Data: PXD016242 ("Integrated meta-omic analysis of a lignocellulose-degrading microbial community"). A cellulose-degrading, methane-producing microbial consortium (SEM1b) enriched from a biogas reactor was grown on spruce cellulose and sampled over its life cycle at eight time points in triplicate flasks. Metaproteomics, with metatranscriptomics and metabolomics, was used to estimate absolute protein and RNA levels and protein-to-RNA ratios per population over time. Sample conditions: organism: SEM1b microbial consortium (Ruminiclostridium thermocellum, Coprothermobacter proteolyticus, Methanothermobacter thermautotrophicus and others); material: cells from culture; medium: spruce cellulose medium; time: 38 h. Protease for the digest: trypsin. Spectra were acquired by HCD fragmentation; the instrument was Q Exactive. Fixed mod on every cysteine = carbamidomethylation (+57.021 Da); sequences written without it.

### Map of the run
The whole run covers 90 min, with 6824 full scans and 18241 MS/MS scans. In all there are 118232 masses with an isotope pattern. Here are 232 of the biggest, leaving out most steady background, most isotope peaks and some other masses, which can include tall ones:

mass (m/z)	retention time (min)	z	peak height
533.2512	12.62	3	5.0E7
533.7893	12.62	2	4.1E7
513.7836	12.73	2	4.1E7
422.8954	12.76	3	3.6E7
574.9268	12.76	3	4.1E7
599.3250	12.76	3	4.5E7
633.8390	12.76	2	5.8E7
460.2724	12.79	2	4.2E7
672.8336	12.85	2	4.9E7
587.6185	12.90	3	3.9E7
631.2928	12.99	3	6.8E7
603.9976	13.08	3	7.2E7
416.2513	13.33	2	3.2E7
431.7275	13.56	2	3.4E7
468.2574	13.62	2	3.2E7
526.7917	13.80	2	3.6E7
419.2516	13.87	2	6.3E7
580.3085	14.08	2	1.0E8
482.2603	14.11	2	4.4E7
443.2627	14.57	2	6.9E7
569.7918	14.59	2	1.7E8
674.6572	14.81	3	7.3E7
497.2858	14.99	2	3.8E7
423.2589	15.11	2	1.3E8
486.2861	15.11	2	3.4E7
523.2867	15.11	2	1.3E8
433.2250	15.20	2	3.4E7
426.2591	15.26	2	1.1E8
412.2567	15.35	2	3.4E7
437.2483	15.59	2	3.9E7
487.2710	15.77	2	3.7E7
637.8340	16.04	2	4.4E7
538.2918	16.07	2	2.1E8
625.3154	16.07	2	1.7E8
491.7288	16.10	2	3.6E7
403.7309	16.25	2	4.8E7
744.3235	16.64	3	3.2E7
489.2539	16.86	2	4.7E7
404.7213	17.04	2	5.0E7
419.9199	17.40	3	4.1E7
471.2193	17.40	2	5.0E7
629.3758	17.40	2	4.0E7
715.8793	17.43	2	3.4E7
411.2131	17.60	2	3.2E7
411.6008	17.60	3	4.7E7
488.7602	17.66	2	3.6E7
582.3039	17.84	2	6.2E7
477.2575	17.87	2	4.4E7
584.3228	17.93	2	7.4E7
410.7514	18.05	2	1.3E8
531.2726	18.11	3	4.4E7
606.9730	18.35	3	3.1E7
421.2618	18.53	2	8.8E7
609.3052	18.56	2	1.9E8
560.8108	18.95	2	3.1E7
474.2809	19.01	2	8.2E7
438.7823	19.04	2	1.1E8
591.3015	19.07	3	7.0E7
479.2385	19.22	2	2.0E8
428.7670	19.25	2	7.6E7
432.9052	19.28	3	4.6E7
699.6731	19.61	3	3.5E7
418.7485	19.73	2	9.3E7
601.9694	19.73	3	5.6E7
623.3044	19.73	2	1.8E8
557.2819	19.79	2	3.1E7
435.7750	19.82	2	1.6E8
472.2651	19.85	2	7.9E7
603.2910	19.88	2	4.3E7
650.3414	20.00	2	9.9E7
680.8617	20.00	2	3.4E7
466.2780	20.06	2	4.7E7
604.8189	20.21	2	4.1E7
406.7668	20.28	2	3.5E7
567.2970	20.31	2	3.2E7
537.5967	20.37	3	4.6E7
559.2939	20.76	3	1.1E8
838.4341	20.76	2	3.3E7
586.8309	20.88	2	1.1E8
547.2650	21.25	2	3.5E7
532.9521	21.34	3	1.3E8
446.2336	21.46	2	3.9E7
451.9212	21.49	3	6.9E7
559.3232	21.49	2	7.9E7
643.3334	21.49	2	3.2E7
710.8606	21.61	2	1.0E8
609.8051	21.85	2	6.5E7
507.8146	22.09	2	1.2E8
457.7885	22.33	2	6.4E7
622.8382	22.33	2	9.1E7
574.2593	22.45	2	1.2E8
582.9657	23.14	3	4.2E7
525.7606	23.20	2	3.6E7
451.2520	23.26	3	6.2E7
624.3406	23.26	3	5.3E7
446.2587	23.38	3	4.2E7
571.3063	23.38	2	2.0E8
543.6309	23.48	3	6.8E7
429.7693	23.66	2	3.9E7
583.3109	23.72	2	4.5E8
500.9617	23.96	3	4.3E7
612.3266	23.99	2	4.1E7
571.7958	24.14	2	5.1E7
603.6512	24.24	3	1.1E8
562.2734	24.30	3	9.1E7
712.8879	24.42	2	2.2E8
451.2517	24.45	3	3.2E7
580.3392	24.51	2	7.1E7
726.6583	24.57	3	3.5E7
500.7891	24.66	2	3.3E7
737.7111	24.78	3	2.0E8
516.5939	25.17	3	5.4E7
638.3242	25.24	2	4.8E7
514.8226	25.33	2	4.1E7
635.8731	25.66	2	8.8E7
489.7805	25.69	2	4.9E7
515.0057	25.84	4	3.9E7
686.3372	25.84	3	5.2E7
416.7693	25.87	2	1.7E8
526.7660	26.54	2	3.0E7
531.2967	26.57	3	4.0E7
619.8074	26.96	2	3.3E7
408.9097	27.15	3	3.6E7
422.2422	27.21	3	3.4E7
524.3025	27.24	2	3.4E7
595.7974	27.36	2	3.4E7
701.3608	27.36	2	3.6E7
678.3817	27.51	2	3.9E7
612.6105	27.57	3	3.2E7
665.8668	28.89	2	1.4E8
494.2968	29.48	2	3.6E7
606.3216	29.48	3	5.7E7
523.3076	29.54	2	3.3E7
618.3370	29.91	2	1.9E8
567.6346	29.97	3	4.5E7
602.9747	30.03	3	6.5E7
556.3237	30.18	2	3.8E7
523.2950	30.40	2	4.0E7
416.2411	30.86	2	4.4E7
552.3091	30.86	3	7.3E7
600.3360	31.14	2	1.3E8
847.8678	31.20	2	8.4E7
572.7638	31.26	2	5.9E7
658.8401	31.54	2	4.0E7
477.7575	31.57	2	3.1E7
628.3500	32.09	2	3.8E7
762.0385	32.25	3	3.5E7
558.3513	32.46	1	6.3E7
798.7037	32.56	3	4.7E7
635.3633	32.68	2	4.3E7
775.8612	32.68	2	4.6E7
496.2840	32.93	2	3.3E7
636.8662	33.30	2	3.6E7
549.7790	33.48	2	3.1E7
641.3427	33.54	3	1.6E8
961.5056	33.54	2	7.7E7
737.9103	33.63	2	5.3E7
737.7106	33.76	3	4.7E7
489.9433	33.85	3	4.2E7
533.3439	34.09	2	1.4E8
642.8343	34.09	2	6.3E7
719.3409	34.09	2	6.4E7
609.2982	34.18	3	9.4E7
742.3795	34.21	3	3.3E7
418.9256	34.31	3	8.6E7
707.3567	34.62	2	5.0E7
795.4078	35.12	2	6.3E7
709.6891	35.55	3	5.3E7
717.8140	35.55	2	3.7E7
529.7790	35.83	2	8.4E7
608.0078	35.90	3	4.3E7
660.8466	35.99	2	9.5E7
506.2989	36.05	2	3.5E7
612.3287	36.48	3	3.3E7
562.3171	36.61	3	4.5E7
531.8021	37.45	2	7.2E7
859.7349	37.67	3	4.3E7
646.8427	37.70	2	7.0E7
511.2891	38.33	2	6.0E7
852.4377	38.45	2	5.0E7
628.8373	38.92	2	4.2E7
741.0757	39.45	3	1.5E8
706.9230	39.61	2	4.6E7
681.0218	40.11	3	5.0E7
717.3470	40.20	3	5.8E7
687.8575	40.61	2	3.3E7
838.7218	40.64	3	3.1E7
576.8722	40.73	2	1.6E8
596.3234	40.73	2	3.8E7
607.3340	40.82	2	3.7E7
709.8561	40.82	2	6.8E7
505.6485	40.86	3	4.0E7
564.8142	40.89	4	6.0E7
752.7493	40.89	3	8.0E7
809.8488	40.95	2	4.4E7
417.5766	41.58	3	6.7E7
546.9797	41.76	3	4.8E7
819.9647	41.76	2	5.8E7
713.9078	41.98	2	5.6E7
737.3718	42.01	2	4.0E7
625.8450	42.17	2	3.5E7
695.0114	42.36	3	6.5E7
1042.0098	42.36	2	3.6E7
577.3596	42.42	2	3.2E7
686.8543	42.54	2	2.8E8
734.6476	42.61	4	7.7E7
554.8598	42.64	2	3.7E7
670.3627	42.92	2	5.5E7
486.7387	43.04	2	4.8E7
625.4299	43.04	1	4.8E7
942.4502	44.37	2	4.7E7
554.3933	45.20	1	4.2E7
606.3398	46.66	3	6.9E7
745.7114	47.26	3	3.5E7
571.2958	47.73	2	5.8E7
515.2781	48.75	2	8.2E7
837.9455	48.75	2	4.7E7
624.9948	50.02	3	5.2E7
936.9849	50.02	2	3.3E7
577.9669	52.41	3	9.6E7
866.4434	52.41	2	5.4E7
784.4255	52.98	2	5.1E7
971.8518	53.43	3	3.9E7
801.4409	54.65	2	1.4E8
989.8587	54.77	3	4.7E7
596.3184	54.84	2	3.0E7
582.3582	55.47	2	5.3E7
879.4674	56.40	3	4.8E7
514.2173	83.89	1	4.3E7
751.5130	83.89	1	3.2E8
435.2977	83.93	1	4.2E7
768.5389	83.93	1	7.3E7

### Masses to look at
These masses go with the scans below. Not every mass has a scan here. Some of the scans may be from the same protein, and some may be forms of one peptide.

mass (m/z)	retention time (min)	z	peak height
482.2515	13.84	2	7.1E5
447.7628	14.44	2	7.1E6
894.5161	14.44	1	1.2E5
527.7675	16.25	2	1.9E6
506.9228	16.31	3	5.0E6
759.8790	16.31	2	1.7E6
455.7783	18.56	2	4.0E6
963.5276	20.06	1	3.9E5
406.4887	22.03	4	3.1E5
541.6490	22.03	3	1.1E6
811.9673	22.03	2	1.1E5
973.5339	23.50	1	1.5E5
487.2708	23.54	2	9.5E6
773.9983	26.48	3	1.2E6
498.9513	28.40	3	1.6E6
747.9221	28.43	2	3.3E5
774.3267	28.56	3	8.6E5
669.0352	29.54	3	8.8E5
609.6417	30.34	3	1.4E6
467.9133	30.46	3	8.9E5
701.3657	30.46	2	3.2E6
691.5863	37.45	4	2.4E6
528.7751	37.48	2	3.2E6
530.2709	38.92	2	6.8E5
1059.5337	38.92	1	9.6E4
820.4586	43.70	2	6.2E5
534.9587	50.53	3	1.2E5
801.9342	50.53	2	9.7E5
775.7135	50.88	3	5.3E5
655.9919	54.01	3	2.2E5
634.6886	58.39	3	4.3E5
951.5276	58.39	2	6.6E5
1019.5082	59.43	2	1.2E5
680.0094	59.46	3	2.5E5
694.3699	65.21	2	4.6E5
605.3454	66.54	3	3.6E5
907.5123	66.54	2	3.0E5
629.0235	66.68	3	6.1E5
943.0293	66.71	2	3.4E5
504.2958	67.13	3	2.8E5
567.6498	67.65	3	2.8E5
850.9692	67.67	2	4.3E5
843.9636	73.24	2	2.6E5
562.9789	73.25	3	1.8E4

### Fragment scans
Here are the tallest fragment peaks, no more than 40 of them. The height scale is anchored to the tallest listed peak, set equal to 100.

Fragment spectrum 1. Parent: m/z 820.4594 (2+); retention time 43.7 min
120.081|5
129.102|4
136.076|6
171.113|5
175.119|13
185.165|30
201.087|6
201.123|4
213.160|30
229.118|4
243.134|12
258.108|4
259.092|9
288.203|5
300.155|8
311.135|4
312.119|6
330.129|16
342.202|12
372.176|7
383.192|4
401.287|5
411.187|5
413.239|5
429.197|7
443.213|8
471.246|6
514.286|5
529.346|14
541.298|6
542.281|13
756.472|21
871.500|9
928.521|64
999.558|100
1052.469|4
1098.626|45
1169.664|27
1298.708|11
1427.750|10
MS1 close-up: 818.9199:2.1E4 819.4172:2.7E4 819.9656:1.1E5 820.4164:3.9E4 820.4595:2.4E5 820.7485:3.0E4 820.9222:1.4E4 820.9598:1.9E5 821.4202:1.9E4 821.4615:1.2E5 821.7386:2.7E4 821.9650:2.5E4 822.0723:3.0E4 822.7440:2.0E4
Top hit: unknown
A peptide near this m/z would explain some peaks: LLDQAVAGDNIGALLR, 2+, precursor 819.97. Ions: y1 (175.119), y2 (288.203), b3 (342.202), y3 (401.287), y5 (529.346), b5 (541.298), y7 (756.472), y8 (871.500), y9 (928.521), y10 (999.558), y11 (1098.626), y12 (1169.664)

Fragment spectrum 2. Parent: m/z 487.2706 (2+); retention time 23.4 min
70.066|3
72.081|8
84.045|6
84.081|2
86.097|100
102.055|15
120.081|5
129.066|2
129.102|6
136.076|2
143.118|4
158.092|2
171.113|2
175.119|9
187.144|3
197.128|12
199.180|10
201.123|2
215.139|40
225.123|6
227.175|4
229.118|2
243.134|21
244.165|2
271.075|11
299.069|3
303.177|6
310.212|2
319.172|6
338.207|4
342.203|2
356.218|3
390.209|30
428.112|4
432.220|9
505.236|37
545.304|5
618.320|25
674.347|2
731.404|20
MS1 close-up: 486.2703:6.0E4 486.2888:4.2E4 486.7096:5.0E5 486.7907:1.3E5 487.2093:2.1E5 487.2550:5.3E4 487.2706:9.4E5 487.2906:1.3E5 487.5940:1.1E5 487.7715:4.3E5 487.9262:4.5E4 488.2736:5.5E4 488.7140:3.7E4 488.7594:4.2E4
Top hit: ELLLDAGSR [99%]
Protein: Corrinoid/iron-sulfur protein large subunit (acsC, F4LVQ0, Tepidanaerobacter acetatoxydans)
Fragment annotation: E-H2O immonium (84.045), L/I immonium (86.097), a1 (102.055), int(AG) (129.066), y1-NH3 (158.092), y1 (175.119), int(LL-CO) (199.180), int(LD-CO) (201.123), a2 (215.139), b2-H2O (225.123), int(LL) (227.175), int(LD) (229.118), b2 (243.134), y3 (319.172), b3-H2O (338.207), int(LLD) (342.203), b3 (356.218), y4 (390.209), y5 (505.236), y6 (618.320), y7 (731.404)

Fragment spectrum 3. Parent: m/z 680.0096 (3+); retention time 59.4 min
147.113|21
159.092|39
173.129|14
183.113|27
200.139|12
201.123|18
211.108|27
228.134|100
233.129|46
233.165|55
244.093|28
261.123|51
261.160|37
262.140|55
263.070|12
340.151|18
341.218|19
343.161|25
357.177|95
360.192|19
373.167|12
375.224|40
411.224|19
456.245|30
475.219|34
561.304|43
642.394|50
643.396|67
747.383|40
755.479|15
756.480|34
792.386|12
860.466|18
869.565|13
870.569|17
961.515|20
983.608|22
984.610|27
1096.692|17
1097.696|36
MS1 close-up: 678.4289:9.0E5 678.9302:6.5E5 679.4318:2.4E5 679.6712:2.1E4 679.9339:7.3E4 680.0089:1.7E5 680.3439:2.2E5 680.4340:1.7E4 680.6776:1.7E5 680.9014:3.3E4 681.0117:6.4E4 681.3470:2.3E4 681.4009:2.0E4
Top hit: LNEVPYVDM(+15.99)TLWWLDK [99%]
Protein: 3-phosphoshikimate 1-carboxyvinyltransferase (aroA, A3DK03, Acetivibrio thermocellus)
Fragment annotation: y1 (147.113), W immonium (159.092), a2 (200.139), b2-NH3 (211.108), b2 (228.134), int(PY-CO) (233.129), int(NE) (244.093), int(PY) (261.123), y2 (262.140), int(DM(+15.99)) (263.070), b3-NH3 (340.151), int(NEV) (343.161), b3 (357.177), int(VPY) (360.192), int(WW) (373.167), y3 (375.224), b4 (456.245), int(PYVD) (475.219), y4 (561.304), y5 (747.383), y6 (860.466), y7 (961.515)

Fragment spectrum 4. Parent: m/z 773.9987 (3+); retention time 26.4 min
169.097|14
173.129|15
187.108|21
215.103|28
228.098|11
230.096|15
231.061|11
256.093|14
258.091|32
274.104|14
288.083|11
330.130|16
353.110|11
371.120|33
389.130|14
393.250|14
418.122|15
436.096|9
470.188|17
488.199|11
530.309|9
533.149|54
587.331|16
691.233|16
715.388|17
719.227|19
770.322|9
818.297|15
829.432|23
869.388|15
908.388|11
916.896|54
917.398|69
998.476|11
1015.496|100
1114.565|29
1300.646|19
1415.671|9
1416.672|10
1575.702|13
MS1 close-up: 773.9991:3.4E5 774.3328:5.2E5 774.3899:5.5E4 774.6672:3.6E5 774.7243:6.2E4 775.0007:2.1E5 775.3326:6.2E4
Top hit: VDDGTPCCDWVGENGAGHFVK [99%]
Protein: 6-phosphogluconate dehydrogenase, decarboxylating (gnd, L7VV64, Thermoclostridium stercorarium)
Fragment annotation: a2 (187.108), b2 (215.103), int(PC-CO) (230.096), int(DD) (231.061), int(DGT-H2O) (256.093), int(PC) (258.091), int(DGT) (274.104), int(DDG) (288.083), b3 (330.130), int(DDGT) (389.130), y3 (393.250), int(PCC) (418.122), int(CCD) (436.096), b5-H2O (470.188), b5 (488.199), y4 (530.309), int(PCCD) (533.149), y5 (587.331), y7 (715.388), int(PCCDW) (719.227), int(PCCDWV) (818.297), y8 (829.432), y16-NH3++ (908.388), y16++ (916.896), y16++ 13C (917.398), y10-NH3 (998.476), y10 (1015.496), y11 (1114.565), y12 (1300.646), y13 (1415.671), y13 13C (1416.672), y14 (1575.702)

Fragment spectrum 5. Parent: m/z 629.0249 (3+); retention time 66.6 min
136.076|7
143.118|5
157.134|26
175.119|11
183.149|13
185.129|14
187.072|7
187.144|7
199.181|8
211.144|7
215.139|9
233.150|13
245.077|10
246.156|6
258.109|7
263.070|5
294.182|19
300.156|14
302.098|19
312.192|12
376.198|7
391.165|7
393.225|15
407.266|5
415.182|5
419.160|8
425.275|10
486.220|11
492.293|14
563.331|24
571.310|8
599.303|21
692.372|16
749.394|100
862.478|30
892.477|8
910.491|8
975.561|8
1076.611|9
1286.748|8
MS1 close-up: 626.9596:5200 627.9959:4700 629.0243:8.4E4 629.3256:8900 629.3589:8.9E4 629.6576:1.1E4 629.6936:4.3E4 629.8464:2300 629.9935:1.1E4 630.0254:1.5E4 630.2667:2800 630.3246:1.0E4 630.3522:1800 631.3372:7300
Top hit: ALDEGIPLTLIGEAVFAR [90%]
Protein: 6-phosphogluconate dehydrogenase, decarboxylating (gnd, L7VV64, Thermoclostridium stercorarium)
Fragment annotation: a2 (157.134), y1 (175.119), int(IP-CO) (183.149), b2 (185.129), int(EG) (187.072), int(LT-CO) (187.144), int(IP) (211.144), int(LT) (215.139), int(DE) (245.077), y2 (246.156), int(GEA) (258.109), int(PLT-H2O) (294.182), b3 (300.156), int(DEG) (302.098), int(PLT) (312.192), y3-NH3 (376.198), y3 (393.225), int(LDEG) (415.182), int(IPLT) (425.275), b5 (486.220), y4 (492.293), y5 (563.331), a6 (571.310), b6 (599.303), y6 (692.372), y7 (749.394), y8 (862.478), b9-H2O (892.477), b9 (910.491), y9 (975.561), y10 (1076.611), y12 (1286.748)

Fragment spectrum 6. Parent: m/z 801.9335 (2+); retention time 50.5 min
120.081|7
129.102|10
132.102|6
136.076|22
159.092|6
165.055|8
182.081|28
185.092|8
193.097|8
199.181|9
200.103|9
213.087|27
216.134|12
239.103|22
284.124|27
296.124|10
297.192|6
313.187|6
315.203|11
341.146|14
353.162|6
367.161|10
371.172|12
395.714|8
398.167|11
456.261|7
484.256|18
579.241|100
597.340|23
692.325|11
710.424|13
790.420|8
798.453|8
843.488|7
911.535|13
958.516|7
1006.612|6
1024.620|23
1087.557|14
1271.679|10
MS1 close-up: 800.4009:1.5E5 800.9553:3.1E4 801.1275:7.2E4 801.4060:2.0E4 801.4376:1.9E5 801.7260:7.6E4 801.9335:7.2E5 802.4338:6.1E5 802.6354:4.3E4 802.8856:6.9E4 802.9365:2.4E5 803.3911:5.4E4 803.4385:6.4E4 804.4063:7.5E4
Top hit: SKVPSWILIPDAGGY [99%]
Protein: Corrinoid/iron-sulfur protein large subunit (acsC, F4LVQ0, Tepidanaerobacter acetatoxydans)
Fragment annotation: Y immonium (136.076), W immonium (159.092), y1 (182.081), int(PS) (185.092), int(PD) (213.087), b2 (216.134), y2 (239.103), int(PDA) (284.124), y3 (296.124), b3-H2O (297.192), b3 (315.203), int(PDAG) (341.146), int(PSW-H2O) (353.162), y4 (367.161), int(PSW) (371.172), int(PDAGG) (398.167), int(PSWI) (484.256), y6 (579.241), int(PSWIL) (597.340), y7 (692.325), int(PSWILI) (710.424), b7 (798.453), b8 (911.535), b9-H2O (1006.612), b9 (1024.620)

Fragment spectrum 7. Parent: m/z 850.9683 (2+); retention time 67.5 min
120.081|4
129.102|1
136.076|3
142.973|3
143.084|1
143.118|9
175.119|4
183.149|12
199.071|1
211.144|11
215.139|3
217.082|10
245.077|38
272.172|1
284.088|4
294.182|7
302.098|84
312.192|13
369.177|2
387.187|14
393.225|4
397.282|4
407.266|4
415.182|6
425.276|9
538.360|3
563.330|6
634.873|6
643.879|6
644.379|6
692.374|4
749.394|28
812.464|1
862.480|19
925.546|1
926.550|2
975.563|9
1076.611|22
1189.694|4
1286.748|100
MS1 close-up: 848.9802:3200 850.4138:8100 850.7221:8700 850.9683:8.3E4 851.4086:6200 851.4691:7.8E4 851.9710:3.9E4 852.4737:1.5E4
Against scan 5, the neutral mass is about 184.13 Da lighter. Shared peaks include that scan's y3, y5, y6, y7, y8, y9, y10 and y12. Shifted by that mass: that scan's b6 to 415.182 (b4 here).
Top hit: DEGIPLTLIGEAVFAR [99%]
Protein: 6-phosphogluconate dehydrogenase, decarboxylating (gnd, L7VV64, Thermoclostridium stercorarium)
Fragment annotation: F immonium (120.081), y1 (175.119), int(IP-CO) (183.149), int(IP) (211.144), int(LT) (215.139), a2 (217.082), b2 (245.077), b3-H2O (284.088), int(PLT-H2O) (294.182), b3 (302.098), int(PLT) (312.192), a4 (387.187), y3 (393.225), b4 (415.182), int(IPLT) (425.276), int(PLTLI) (538.360), y5 (563.330), y12-H2O++ (634.873), y12++ (643.879), y12++ 13C (644.379), y6 (692.374), y7 (749.394), y8 (862.480), y9 (975.563), y10 (1076.611), y11 (1189.694), y12 (1286.748)

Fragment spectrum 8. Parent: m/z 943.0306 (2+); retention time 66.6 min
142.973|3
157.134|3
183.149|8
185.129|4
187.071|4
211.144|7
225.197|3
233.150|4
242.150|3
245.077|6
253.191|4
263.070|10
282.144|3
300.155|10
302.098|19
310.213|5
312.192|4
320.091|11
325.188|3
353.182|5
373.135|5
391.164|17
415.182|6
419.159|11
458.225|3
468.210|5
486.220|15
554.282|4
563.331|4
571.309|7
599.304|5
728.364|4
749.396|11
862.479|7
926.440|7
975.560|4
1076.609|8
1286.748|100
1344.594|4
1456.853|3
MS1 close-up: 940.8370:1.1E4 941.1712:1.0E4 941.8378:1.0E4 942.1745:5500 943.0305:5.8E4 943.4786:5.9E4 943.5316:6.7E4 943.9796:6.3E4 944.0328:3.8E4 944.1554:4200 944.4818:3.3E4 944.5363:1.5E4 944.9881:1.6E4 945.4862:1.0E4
The same neutral mass as scan 5, in a different charge state and at about the same time. The peaks in common include scan 5's b5, b6, y5, y7, y8, y9, y10 and y12.
Top hit: ALDEGIPLTLIGEAVFAR [99%]
Protein: 6-phosphogluconate dehydrogenase, decarboxylating (gnd, L7VV64, Thermoclostridium stercorarium)
Fragment annotation: a2 (157.134), int(IP-CO) (183.149), b2 (185.129), int(EG) (187.071), int(IP) (211.144), int(DE) (245.077), b3-H2O (282.144), b3 (300.155), int(DEG) (302.098), int(PLT) (312.192), int(LDEG) (415.182), a5 (458.225), b5-H2O (468.210), b5 (486.220), y5 (563.331), a6 (571.309), b6 (599.304), y7 (749.396), y8 (862.479), y9 (975.560), y10 (1076.609), y12 (1286.748), y14 (1456.853)

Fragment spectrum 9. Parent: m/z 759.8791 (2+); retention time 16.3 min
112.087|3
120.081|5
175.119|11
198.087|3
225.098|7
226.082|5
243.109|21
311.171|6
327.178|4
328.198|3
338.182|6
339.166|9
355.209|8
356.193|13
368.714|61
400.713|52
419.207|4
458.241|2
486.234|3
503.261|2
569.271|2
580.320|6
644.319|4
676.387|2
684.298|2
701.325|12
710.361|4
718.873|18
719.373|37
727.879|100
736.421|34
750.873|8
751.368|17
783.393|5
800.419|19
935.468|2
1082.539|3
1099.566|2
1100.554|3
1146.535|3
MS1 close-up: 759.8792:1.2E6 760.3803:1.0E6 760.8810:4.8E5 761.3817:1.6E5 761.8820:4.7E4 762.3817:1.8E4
Top hit: QNIFTDPQRPM(+15.99)R [99%]
Protein: Corrinoid/iron-sulfur protein large subunit (acsC, F4LVQ0, Tepidanaerobacter acetatoxydans)
Fragment annotation: R-NH3 immonium (112.087), F immonium (120.081), y1 (175.119), b2-H2O (225.098), b2-NH3 (226.082), b2 (243.109), a3 (328.198), b3-H2O (338.182), b3-NH3 (339.166), y3-CH4SO (355.209), b3 (356.193), y6-CH4SO++ (368.714), y6++ (400.713), y3 (419.207), b4-NH3 (486.234), b4 (503.261), b6-H2O (701.325), precursor-CH4SO++ (727.879), y6-CH4SO (736.421), precursor-H2O++ (750.873), precursor-NH3++ (751.368), y6-NH3 (783.393), y6 (800.419), b9-H2O (1082.539), y9-CH4SO (1099.566), b9 (1100.554), y9-NH3 (1146.535)

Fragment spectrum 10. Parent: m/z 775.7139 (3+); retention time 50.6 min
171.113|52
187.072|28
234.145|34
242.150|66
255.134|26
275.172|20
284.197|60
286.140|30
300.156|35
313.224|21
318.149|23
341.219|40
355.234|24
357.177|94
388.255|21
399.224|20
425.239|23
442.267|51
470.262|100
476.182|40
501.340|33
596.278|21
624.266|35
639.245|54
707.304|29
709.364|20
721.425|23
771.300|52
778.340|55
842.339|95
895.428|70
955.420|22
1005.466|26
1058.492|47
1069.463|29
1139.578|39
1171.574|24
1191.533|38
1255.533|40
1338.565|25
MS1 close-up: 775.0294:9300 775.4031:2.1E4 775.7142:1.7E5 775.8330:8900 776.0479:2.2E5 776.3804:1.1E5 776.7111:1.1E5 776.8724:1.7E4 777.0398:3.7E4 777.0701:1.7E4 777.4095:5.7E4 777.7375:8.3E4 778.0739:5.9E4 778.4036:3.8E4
Top hit: ADIGLIGLAVM(+15.99)GENLAMNM(+31.99)ESK [25%]; or ADIGLIGLAVM(+15.99)GENLAM(+31.99)NMESK [15%]
Too few site-determining ions to place the modification firmly.
Protein: 6-phosphogluconate dehydrogenase, decarboxylating (gnd, L7VV64, Thermoclostridium stercorarium), if the peptide is right
Fragment annotation for the first candidate: b2 (187.072), y2 (234.145), int(GLA) (242.150), int(IGL) (284.197), int(DIG) (286.140), b3 (300.156), int(AVM(+15.99)) (318.149), int(GLIG) (341.219), int(IGLA) (355.234), b4 (357.177), int(DIGL) (399.224), a5 (442.267), b5 (470.262), y6 (771.300), y7 (842.339), y8 (955.420), y9 (1069.463), y11 (1255.533), y12-CH4SO (1338.565)

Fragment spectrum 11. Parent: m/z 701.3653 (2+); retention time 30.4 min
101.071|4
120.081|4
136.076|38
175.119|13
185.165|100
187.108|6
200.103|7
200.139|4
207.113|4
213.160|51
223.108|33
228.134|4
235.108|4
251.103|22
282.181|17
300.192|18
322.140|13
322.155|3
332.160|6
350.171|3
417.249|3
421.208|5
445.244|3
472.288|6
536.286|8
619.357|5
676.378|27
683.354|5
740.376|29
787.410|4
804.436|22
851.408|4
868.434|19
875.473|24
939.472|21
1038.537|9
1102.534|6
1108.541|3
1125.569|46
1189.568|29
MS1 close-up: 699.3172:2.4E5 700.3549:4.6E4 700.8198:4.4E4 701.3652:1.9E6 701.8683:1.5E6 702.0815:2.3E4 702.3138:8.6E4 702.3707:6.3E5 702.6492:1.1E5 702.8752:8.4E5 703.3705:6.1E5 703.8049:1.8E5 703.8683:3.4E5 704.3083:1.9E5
Top hit: IVSYAQGFTLM(+15.99)R [99%]
Protein: 6-phosphogluconate dehydrogenase, decarboxylating (gnd, L7VV64, Thermoclostridium stercorarium)
Fragment annotation: Q immonium (101.071), F immonium (120.081), Y immonium (136.076), y1 (175.119), a2 (185.165), int(VS) (187.108), int(AQ) (200.103), int(YA-CO) (207.113), b2 (213.160), int(SY-CO) (223.108), int(YA) (235.108), int(SY) (251.103), b3-H2O (282.181), b3 (300.192), int(SYA) (322.140), y2 (322.155), int(VSY-H2O) (332.160), int(VSY) (350.171), int(VSYA) (421.208), b4-H2O (445.244), y4-CH4SO (472.288), y4 (536.286), y5-CH4SO (619.357), y6-CH4SO (676.378), y5 (683.354), y6 (740.376), y7-CH4SO (804.436), y7-NH3 (851.408), y7 (868.434), y8-CH4SO (875.473), y8 (939.472), y9-CH4SO (1038.537), y9 (1102.534), y10-CH4SO (1125.569), y10 (1189.568)

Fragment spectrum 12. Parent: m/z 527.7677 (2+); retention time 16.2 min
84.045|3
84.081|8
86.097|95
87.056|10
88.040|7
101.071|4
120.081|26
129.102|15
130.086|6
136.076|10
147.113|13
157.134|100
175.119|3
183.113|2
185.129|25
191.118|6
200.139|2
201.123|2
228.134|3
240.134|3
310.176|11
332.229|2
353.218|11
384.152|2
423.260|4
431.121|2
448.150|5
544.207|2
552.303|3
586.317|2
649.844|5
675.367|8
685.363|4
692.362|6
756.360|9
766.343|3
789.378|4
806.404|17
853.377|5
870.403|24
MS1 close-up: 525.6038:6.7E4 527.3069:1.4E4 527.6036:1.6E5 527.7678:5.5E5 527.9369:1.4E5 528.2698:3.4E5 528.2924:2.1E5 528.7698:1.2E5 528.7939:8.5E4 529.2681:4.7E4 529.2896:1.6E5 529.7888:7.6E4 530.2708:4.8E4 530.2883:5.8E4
Top hit: ALNGM(+15.99)Q(+0.98)IYK [99%]
Protein: Corrinoid/iron-sulfur protein large subunit (acsC, F4LVQ0, Tepidanaerobacter acetatoxydans)
Fragment annotation: K-NH3 immonium (84.081), L/I immonium (86.097), N immonium (87.056), y1-H2O (129.102), y1-NH3 (130.086), Y immonium (136.076), y1 (147.113), a2 (157.134), b2 (185.129), int(LN-CO) (200.139), int(LN) (228.134), y2 (310.176), y3 (423.260), int(NGM(+15.99)Q(+0.98)) (448.150), y4 (552.303), y6-CH4SO (692.362), y6 (756.360), y7-CH4SO (806.404), y7-NH3 (853.377), y7 (870.403)

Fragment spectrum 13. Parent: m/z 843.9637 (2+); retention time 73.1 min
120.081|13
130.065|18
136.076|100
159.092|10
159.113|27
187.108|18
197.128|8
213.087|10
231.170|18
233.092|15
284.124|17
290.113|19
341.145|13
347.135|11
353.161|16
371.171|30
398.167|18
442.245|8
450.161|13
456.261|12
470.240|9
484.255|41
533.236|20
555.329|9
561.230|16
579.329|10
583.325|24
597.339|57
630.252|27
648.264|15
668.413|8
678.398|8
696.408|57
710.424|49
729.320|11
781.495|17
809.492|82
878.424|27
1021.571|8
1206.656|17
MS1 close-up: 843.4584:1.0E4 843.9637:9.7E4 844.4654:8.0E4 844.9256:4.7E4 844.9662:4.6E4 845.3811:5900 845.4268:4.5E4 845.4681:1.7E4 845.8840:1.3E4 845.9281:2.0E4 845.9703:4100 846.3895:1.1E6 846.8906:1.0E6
Top hit: VPSWILIPDAGGYSVL [99%]
Protein: Corrinoid/iron-sulfur protein large subunit (acsC, F4LVQ0, Tepidanaerobacter acetatoxydans)
Fragment annotation: Y immonium (136.076), W immonium (159.092), int(SV-CO) (159.113), int(SV) (187.108), b2 (197.128), int(PD) (213.087), y2 (231.170), int(PDA) (284.124), int(PDAG) (341.145), int(PSW-H2O) (353.161), int(PSW) (371.171), int(PDAGG) (398.167), a4 (442.245), b4 (470.240), int(PSWI) (484.255), a5 (555.329), int(PDAGGY) (561.230), b5 (583.325), int(PSWIL) (597.339), a6 (668.413), b6-H2O (678.398), b6 (696.408), int(PSWILI) (710.424), a7 (781.495), b7 (809.492), y9 (878.424), b9 (1021.571), b12 (1206.656)

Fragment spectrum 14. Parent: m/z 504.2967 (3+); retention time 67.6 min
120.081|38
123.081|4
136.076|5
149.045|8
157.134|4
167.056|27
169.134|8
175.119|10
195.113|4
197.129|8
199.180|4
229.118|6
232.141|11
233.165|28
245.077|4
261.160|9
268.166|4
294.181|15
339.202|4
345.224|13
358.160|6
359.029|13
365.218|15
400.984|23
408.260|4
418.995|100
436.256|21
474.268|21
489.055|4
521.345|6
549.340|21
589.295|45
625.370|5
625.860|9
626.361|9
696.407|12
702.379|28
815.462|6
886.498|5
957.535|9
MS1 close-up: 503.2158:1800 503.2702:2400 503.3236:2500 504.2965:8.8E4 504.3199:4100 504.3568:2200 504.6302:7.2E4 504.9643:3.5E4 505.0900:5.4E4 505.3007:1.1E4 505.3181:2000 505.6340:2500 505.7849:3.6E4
Top hit: unidentified

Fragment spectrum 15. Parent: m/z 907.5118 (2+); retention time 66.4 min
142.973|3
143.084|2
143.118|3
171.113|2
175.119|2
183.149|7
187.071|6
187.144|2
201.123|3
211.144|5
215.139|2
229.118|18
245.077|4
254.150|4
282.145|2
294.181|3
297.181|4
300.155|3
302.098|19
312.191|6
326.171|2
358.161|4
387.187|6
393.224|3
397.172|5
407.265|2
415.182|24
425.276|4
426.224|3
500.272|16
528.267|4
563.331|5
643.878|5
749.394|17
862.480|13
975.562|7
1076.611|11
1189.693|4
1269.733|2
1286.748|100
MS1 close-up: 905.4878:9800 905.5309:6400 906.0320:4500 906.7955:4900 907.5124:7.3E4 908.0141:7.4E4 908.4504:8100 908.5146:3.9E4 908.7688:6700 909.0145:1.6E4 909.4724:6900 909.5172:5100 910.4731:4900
Against scan 8, this peptide measures about 71.04 Da lighter. The peaks in common include scan 8's y5, y7, y8, y9, y10 and y12. Moved by the same mass: scan 8's b3 to 229.118 (b2 here), b5 to 415.182 (b4 here), b6 to 528.267 (b5 here).
Top hit: LDEGIPLTLIGEAVFAR [99%]
Protein: 6-phosphogluconate dehydrogenase, decarboxylating (gnd, L7VV64, Thermoclostridium stercorarium)
Fragment annotation: int(GI-CO) (143.118), int(GI) (171.113), y1 (175.119), int(IP-CO) (183.149), int(EG) (187.071), int(LT-CO) (187.144), a2 (201.123), int(IP) (211.144), int(LT) (215.139), b2 (229.118), int(DE) (245.077), int(EGI-H2O) (282.145), int(PLT-H2O) (294.181), int(EGI) (300.155), int(DEG) (302.098), int(PLT) (312.191), b3 (358.161), a4 (387.187), y3 (393.224), b4-H2O (397.172), b4 (415.182), int(IPLT) (425.276), a5 (500.272), b5 (528.267), y5 (563.331), y12++ (643.878), y7 (749.394), y8 (862.480), y9 (975.562), y10 (1076.611), y11 (1189.693), y12 (1286.748)

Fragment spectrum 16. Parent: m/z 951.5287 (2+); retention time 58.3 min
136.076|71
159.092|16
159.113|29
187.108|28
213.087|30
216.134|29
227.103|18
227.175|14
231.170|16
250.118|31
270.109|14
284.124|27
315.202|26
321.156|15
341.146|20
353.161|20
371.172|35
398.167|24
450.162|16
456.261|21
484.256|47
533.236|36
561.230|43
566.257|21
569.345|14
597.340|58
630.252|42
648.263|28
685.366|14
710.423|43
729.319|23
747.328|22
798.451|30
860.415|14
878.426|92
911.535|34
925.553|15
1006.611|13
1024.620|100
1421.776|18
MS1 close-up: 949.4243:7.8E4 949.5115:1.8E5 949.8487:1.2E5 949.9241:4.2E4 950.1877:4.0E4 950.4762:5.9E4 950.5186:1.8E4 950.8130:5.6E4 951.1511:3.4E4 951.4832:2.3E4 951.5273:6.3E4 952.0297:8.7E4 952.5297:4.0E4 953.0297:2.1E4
Compared with scan 13, this peptide measures about 215.13 Da heavier. Recurring here: that scan's y2 and y9. Moved by the same mass: scan 13's b4 to 685.366 (b6 here), b5 to 798.451 (b7 here), b6 to 911.535 (b8 here), b7 to 1024.620 (b9 here), b12 to 1421.776 (b14 here).
Top hit: SKVPSWILIPDAGGYSVL [90%]
Protein: Corrinoid/iron-sulfur protein large subunit (acsC, F4LVQ0, Tepidanaerobacter acetatoxydans)
Fragment annotation: Y immonium (136.076), W immonium (159.092), b2 (216.134), y2 (231.170), int(PDA) (284.124), b3 (315.202), int(PDAG) (341.146), int(PSW-H2O) (353.161), int(PSW) (371.172), int(PDAGG) (398.167), int(PSWI) (484.256), int(PDAGGY) (561.230), int(PSWIL) (597.340), b6 (685.366), int(PSWILI) (710.423), b7 (798.451), y9-H2O (860.415), y9 (878.426), b8 (911.535), b9-H2O (1006.611), b9 (1024.620), b14 (1421.776)

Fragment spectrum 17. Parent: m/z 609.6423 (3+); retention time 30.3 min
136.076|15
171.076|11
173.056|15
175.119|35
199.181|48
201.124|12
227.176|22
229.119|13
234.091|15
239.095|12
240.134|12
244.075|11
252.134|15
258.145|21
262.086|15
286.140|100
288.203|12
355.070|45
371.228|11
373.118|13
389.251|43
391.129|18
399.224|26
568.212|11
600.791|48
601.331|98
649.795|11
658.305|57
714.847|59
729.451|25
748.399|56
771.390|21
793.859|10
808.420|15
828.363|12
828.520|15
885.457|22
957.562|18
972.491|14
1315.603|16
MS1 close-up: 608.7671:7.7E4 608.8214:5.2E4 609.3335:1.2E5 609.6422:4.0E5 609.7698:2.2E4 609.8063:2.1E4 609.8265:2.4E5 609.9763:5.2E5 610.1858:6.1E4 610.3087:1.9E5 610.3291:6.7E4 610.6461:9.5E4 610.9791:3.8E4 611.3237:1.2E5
Top hit: GDIIIDGGNSHFPDTIR [99%]
Protein: 6-phosphogluconate dehydrogenase, decarboxylating (gnd, L7VV64, Thermoclostridium stercorarium)
Fragment annotation: b2 (173.056), y1 (175.119), int(II-CO) (199.181), int(DI-CO) (201.124), int(II) (227.176), int(DI) (229.119), a3 (258.145), b3 (286.140), y2 (288.203), a4 (371.228), y3 (389.251), b4 (399.224), y11++ (600.791), y5 (601.331), y12-NH3++ (649.795), y12++ (658.305), y13++ (714.847), y6 (748.399), y14++ (771.390), y7 (885.457), y8 (972.491), y12 (1315.603)

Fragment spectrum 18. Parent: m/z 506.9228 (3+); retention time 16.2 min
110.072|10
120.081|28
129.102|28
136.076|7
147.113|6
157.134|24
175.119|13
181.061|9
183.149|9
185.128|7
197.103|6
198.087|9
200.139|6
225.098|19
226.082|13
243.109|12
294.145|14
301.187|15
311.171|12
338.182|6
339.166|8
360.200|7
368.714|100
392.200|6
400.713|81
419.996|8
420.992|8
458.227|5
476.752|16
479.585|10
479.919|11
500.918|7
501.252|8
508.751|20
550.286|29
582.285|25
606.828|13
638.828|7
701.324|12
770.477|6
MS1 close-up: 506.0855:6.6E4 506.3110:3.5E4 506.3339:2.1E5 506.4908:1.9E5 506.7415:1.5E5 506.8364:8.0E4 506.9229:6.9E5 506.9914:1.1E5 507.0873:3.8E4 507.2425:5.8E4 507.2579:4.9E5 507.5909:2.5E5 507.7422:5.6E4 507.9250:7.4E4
Same neutral mass as scan 9, at another charge and at about the same time. Recurring here: that scan's b2, y1 and y6++.
Top hit: QNIFTDPQRPM(+15.99)R [99%]
Protein: Corrinoid/iron-sulfur protein large subunit (acsC, F4LVQ0, Tepidanaerobacter acetatoxydans)
Fragment annotation: F immonium (120.081), y1 (175.119), b2-H2O (225.098), b2-NH3 (226.082), b2 (243.109), b3-H2O (338.182), b3-NH3 (339.166), y6-CH4SO++ (368.714), y6-NH3++ (392.200), y6++ (400.713), y7++ (458.227), y8-CH4SO++ (476.752), precursor-H2O+++ (500.918), precursor-H2O+++ 13C (501.252), y8++ (508.751), y9-CH4SO++ (550.286), y9++ (582.285), y10-CH4SO++ (606.828), y10++ (638.828), b6-H2O (701.324)

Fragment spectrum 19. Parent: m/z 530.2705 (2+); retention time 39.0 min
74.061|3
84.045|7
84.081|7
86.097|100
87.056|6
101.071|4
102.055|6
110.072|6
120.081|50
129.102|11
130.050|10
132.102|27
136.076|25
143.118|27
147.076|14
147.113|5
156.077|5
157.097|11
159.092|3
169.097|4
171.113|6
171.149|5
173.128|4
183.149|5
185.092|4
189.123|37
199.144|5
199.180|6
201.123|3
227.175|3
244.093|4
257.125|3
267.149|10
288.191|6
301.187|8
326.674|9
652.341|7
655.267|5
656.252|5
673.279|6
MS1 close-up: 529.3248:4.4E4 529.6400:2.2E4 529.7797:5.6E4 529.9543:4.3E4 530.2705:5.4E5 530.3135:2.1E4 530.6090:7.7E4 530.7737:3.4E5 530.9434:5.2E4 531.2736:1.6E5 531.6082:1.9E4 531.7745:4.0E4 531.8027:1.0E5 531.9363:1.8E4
Top hit: NEDGTGVVVGL [99%]
Protein: Citrate synthase (prpC, L7VRG3, Thermoclostridium stercorarium)
Fragment annotation: T immonium (74.061), E-H2O immonium (84.045), L/I immonium (86.097), a1 (87.056), E immonium (102.055), int(GV-CO) (129.102), y1 (132.102), int(GV) (157.097), y2-H2O (171.113), int(VV-CO) (171.149), y2 (189.123), int(VV) (199.144), b2 (244.093), y3 (288.191), b7-H2O (655.267), b7-NH3 (656.252), b7 (673.279)

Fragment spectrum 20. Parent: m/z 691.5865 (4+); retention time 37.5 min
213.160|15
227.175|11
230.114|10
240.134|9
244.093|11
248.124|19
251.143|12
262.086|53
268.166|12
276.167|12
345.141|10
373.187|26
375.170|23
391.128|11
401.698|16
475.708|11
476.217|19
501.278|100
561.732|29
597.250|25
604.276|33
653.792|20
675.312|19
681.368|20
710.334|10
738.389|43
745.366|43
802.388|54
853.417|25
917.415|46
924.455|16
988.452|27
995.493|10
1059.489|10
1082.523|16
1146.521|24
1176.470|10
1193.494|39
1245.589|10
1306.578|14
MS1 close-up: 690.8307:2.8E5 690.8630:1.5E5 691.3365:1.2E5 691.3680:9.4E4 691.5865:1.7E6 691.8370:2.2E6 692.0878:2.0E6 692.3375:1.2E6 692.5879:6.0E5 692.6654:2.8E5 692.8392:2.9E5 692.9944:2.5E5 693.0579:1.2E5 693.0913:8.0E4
Top hit: none found

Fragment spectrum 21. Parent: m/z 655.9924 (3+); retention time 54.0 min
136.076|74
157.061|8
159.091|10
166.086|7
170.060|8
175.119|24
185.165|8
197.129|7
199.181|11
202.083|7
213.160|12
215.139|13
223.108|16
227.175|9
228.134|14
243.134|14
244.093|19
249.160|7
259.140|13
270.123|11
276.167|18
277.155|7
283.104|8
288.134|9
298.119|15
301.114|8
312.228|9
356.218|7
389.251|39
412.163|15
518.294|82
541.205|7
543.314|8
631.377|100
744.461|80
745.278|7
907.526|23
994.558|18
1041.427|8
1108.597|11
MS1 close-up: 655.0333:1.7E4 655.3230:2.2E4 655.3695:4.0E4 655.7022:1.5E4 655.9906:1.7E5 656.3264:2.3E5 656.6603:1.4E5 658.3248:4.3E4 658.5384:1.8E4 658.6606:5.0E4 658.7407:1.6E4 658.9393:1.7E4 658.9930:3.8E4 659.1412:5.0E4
Top hit: not identified

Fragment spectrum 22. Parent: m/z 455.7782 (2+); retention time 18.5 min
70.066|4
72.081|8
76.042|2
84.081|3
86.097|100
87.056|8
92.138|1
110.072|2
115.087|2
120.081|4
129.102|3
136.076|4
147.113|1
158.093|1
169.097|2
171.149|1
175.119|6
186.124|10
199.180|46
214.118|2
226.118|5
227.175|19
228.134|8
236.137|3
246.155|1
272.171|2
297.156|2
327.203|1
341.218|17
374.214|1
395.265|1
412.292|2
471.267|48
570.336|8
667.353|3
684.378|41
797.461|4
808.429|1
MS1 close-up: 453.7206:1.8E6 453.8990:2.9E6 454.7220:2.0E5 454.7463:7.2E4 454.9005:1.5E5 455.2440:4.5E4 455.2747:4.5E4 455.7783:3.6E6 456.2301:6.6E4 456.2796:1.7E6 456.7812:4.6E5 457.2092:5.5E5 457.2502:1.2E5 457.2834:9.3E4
Top hit: LLNVPQAR [99%]
Protein: 3-phosphoshikimate 1-carboxyvinyltransferase (aroA, A3DK03, Acetivibrio thermocellus)
Fragment annotation: P immonium (70.066), V immonium (72.081), L/I immonium (86.097), N immonium (87.056), y1-NH3 (158.093), y1 (175.119), int(NV-CO) (186.124), a2 (199.180), int(NV) (214.118), int(PQ) (226.118), b2 (227.175), int(LN) (228.134), y4++ (236.137), y2 (246.155), int(PQA) (297.156), int(LNV) (327.203), b3 (341.218), y3 (374.214), y4 (471.267), y5 (570.336), y6-NH3 (667.353), y6 (684.378), y7 (797.461)

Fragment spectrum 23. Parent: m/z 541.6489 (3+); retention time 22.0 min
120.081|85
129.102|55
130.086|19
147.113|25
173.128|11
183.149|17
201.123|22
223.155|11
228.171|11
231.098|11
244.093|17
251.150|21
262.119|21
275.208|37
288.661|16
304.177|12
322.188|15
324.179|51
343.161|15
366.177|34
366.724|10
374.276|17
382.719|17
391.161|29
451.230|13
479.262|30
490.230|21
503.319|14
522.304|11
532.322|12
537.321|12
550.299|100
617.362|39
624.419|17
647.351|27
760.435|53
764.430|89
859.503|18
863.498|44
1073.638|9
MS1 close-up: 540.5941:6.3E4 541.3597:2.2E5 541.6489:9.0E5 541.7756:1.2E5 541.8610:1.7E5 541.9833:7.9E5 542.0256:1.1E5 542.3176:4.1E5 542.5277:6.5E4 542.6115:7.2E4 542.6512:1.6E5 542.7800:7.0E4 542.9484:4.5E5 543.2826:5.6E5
Top hit: VEHLAPIVFNEVKK [99%]
Protein: Citrate synthase (prpC, L7VRG3, Thermoclostridium stercorarium)
Fragment annotation: F immonium (120.081), y1-H2O (129.102), y1-NH3 (130.086), y1 (147.113), a2 (201.123), int(HL-CO) (223.155), int(VK) (228.171), int(NE) (244.093), int(HL) (251.150), int(FN) (262.119), y2 (275.208), int(HLA) (322.188), b6++ (324.179), int(NEV) (343.161), b3 (366.177), y3 (374.276), y6++ (382.719), int(FNE) (391.161), int(EHLA) (451.230), b4 (479.262), int(VFNE) (490.230), y4 (503.319), a5 (522.304), y9++ (537.321), b5 (550.299), y5 (617.362), b6 (647.351), b7 (760.435), y6 (764.430), b8 (859.503), y7 (863.498), y9 (1073.638)

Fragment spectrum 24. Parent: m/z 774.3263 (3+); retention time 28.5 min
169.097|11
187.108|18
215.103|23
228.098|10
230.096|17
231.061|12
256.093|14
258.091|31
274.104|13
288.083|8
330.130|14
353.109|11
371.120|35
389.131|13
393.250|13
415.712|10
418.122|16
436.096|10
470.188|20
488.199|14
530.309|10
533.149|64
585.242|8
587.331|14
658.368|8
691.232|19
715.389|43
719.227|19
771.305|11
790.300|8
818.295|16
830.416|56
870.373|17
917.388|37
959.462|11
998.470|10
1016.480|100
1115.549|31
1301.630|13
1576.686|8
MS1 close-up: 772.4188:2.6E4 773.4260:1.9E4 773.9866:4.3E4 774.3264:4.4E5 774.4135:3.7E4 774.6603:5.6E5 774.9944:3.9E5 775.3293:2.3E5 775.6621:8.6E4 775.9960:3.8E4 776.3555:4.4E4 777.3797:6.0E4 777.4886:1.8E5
Relative to scan 4, the neutral mass is about 0.98 Da heavier. The peaks in common include scan 4's b2, b3, b5, y3, y4, y5 and y7. Shifted by that mass: scan 4's y8 to 830.416, y10 to 1016.480, y11 to 1115.549, y12 to 1301.630, y14 to 1576.686.
Top hit: VDDGTPCCDWVGEN(+0.98)GAGHFVK [99%]
Protein: 6-phosphogluconate dehydrogenase, decarboxylating (gnd, L7VV64, Thermoclostridium stercorarium)
Fragment annotation: a2 (187.108), b2 (215.103), int(PC-CO) (230.096), int(DD) (231.061), int(DGT-H2O) (256.093), int(PC) (258.091), int(DGT) (274.104), int(DDG) (288.083), b3 (330.130), int(DDGT) (389.131), y3 (393.250), y8++ (415.712), int(PCC) (418.122), int(CCD) (436.096), b5-H2O (470.188), b5 (488.199), y4 (530.309), int(PCCD) (533.149), y5 (587.331), y6 (658.368), y7 (715.389), int(PCCDW) (719.227), int(PCCDWV) (818.295), y8 (830.416), y16++ (917.388), y9 (959.462), y10-H2O (998.470), y10 (1016.480), y11 (1115.549), y12 (1301.630), y14 (1576.686)

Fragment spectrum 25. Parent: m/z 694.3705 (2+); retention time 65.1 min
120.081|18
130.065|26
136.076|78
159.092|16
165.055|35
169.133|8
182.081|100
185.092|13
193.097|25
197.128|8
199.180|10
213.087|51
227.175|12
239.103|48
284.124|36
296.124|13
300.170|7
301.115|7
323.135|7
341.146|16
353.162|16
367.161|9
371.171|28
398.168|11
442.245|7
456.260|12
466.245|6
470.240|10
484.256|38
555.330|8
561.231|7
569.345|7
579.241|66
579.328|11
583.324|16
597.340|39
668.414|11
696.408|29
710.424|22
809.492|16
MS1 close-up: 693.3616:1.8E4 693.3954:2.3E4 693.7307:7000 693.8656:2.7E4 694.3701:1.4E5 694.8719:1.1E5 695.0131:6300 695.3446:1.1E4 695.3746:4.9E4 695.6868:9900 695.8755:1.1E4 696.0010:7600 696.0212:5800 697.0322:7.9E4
Compared with scan 6, this peptide measures about 215.13 Da lighter. The peaks in common include that scan's y1, y2, y3, y4 and y6. Moved by the same mass: scan 6's b7 to 583.324 (b5 here), b8 to 696.408 (b6 here), b9 to 809.492 (b7 here).
Top hit: VPSWILIPDAGGY [99%]
Protein: Corrinoid/iron-sulfur protein large subunit (acsC, F4LVQ0, Tepidanaerobacter acetatoxydans)
Fragment annotation: Y immonium (136.076), W immonium (159.092), a2 (169.133), y1 (182.081), int(PS) (185.092), b2 (197.128), int(IL-CO) (199.180), int(PD) (213.087), int(IL) (227.175), y2 (239.103), int(PDA) (284.124), y3 (296.124), int(WI) (300.170), int(DAGG) (301.115), int(PDAG) (341.146), int(PSW-H2O) (353.162), y4 (367.161), int(PSW) (371.171), int(PDAGG) (398.168), a4 (442.245), b4 (470.240), int(PSWI) (484.256), a5 (555.330), y6-H2O (561.231), y6 (579.241), b5 (583.324), int(PSWIL) (597.340), a6 (668.414), b6 (696.408), int(PSWILI) (710.424), b7 (809.492)

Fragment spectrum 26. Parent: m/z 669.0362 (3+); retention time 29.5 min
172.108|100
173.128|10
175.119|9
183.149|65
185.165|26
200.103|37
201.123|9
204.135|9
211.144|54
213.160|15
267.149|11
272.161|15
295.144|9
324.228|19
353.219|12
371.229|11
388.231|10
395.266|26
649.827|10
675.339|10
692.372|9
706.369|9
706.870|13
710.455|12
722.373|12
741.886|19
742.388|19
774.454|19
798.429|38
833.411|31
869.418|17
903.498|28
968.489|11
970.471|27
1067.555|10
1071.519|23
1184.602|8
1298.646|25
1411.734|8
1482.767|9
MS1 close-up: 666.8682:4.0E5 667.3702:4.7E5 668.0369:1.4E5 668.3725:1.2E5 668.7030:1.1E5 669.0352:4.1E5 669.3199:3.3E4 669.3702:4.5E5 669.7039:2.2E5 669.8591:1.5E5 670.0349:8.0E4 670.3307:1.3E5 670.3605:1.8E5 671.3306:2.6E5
Top hit: no reliable match

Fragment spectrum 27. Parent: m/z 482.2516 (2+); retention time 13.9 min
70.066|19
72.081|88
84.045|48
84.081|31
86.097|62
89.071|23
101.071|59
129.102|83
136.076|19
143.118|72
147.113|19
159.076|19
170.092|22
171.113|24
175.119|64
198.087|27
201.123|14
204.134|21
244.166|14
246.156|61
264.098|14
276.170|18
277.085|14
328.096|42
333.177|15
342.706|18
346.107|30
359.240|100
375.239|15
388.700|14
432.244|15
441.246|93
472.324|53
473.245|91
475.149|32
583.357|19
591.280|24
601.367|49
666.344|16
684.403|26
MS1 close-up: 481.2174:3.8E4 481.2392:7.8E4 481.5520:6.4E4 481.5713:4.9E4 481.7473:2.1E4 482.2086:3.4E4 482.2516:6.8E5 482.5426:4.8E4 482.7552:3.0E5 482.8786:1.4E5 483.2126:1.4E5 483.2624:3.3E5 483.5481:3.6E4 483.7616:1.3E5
Top hit: QSM(+15.99)EIIAR [99%]
Protein: Citrate synthase (prpC, L7VRG3, Thermoclostridium stercorarium)
Fragment annotation: E-H2O immonium (84.045), L/I immonium (86.097), a1 (101.071), y1 (175.119), b2-H2O (198.087), y2 (246.156), int(M(+15.99)E) (277.085), b3-NH3 (346.107), y3 (359.240), y4 (472.324), precursor-H2O++ (473.245), b4-NH3 (475.149), y5-H2O (583.357), y5 (601.367), y6-CH4SO (684.403)

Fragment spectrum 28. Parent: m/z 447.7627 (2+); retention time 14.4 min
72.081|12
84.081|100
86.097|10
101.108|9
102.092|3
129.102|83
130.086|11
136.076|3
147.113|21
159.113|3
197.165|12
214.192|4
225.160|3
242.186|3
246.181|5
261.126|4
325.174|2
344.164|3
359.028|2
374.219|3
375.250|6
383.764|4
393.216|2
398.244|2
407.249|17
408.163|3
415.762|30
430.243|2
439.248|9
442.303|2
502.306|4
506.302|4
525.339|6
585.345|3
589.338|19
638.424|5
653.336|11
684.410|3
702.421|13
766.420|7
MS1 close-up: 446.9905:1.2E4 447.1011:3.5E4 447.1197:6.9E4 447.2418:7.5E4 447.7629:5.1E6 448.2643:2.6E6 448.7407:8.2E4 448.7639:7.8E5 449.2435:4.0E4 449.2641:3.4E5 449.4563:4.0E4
Top hit: KIM(+15.99)LM(+15.99)VK [99%]
Protein: 6-phosphogluconate dehydrogenase, decarboxylating (gnd, L7VV64, Thermoclostridium stercorarium)
Fragment annotation: V immonium (72.081), K-NH3 immonium (84.081), L/I immonium (86.097), a1 (101.108), y1-H2O (129.102), y1-NH3 (130.086), y1 (147.113), a2 (214.192), b2-NH3 (225.160), b2 (242.186), y2 (246.181), b5++ (325.174), y3 (393.216), int(M(+15.99)LM(+15.99)) (408.163), precursor-CH4SO++ (415.762), precursor-NH3++ (439.248), y4-CH4SO (442.303), b4 (502.306), y4 (506.302), b5-CH4SO (585.345), y5-CH4SO (589.338), y5 (653.336), b6-CH4SO (684.410), y6-CH4SO (702.421), y6 (766.420)

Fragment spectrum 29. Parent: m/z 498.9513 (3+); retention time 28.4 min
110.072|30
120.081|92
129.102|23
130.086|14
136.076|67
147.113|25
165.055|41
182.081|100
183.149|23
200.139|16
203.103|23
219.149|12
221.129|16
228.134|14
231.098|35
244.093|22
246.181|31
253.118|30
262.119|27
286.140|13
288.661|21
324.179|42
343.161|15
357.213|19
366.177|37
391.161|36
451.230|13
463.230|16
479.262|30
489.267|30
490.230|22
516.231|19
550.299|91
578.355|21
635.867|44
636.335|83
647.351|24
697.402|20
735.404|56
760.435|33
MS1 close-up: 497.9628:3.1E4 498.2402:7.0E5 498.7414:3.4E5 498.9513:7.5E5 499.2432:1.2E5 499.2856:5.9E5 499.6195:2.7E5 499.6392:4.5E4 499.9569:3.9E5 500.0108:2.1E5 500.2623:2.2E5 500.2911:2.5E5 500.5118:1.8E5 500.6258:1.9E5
Compared with scan 23, this peptide measures about 128.09 Da lighter. The peaks in common include scan 23's b3, b4, b5, b6, b6++, b7 and y1. Moved by the same mass: scan 23's y3 to 246.181 (y2 here), y5 to 489.267 (y4 here), y6 to 636.335 (y5 here), y7 to 735.404 (y6 here).
Top hit: VEHLAPIVFNEVK [99%]
Protein: Citrate synthase (prpC, L7VRG3, Thermoclostridium stercorarium)
Fragment annotation: H immonium (110.072), F immonium (120.081), y1-H2O (129.102), y1-NH3 (130.086), y1 (147.113), int(NE) (244.093), y2 (246.181), int(FN) (262.119), b6++ (324.179), int(NEV) (343.161), y3-H2O (357.213), b3 (366.177), int(FNE) (391.161), int(EHLA) (451.230), b4 (479.262), y4 (489.267), int(VFNE) (490.230), b5 (550.299), y5 (636.335), b6 (647.351), y6 (735.404), b7 (760.435)

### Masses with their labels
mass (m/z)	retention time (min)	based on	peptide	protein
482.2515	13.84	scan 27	QSM(+15.99)EIIAR	prpC
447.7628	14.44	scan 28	KIM(+15.99)LM(+15.99)VK	gnd
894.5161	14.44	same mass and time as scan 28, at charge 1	KIM(+15.99)LM(+15.99)VK	gnd
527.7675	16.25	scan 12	ALNGM(+15.99)Q(+0.98)IYK	acsC
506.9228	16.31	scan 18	QNIFTDPQRPM(+15.99)R	acsC
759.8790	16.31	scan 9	QNIFTDPQRPM(+15.99)R	acsC
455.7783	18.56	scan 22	LLNVPQAR	aroA
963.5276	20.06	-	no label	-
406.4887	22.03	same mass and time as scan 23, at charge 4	VEHLAPIVFNEVKK	prpC
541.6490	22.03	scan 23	VEHLAPIVFNEVKK	prpC
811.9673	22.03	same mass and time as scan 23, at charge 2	VEHLAPIVFNEVKK	prpC
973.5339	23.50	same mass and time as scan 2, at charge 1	ELLLDAGSR	acsC
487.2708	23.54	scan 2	ELLLDAGSR	acsC
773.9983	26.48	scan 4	VDDGTPCCDWVGENGAGHFVK	gnd
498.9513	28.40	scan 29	VEHLAPIVFNEVK	prpC
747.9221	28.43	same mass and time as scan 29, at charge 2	VEHLAPIVFNEVK	prpC
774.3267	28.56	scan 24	VDDGTPCCDWVGEN(+0.98)GAGHFVK	gnd
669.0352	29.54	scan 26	no label	-
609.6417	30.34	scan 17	GDIIIDGGNSHFPDTIR	gnd
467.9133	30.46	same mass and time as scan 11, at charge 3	IVSYAQGFTLM(+15.99)R	gnd
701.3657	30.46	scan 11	IVSYAQGFTLM(+15.99)R	gnd
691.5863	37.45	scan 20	no label	-
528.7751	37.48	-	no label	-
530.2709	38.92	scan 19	NEDGTGVVVGL	prpC
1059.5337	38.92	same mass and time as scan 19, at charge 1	NEDGTGVVVGL	prpC
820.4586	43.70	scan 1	no label	-
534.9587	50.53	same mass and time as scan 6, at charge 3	SKVPSWILIPDAGGY	acsC
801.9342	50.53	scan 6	SKVPSWILIPDAGGY	acsC
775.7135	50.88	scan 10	ADIGLIGLAVM(+15.99)GENLAMNM(+31.99)ESK (only a guess)	gnd, if the peptide is right
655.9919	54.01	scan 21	no label	-
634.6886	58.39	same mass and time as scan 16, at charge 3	SKVPSWILIPDAGGYSVL	acsC
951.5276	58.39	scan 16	SKVPSWILIPDAGGYSVL	acsC
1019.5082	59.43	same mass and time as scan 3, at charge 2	LNEVPYVDM(+15.99)TLWWLDK	aroA
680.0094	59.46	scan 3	LNEVPYVDM(+15.99)TLWWLDK	aroA
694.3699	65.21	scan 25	VPSWILIPDAGGY	acsC
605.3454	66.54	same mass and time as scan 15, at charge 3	LDEGIPLTLIGEAVFAR	gnd
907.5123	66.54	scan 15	LDEGIPLTLIGEAVFAR	gnd
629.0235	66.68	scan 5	ALDEGIPLTLIGEAVFAR	gnd
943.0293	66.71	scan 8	ALDEGIPLTLIGEAVFAR	gnd
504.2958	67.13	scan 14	no label	-
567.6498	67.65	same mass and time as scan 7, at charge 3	DEGIPLTLIGEAVFAR	gnd
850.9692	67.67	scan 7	DEGIPLTLIGEAVFAR	gnd
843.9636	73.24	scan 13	VPSWILIPDAGGYSVL	acsC
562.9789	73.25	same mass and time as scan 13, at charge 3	VPSWILIPDAGGYSVL	acsC

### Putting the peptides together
- Scans 2, 6, 9, 12, 13, 16, 18 and 25: 7 peptides of Corrinoid/iron-sulfur protein large subunit (acsC, F4LVQ0, Tepidanaerobacter acetatoxydans). These scans cover residues 2-10, 229-237, 312-323 and 360-377 of its 454 residues.
- Scans 3 and 22: 2 peptides of 3-phosphoshikimate 1-carboxyvinyltransferase (aroA, A3DK03, Acetivibrio thermocellus). These scans cover residues 188-203 and 323-330 of its 423 residues.
- Scans 4, 5, 7, 8, 11, 15, 17, 24 and 28: 7 peptides of 6-phosphogluconate dehydrogenase, decarboxylating (gnd, L7VV64, Thermoclostridium stercorarium). These scans cover residues 70-76, 95-111, 164-184, 271-288 and 331-342 of its 483 residues. Scan 10 may belong here too.
- Scans 19, 23, 27 and 29: 4 peptides of Citrate synthase (prpC, L7VRG3, Thermoclostridium stercorarium). These scans cover residues 44-54, 176-183 and 370-383 of its 457 residues.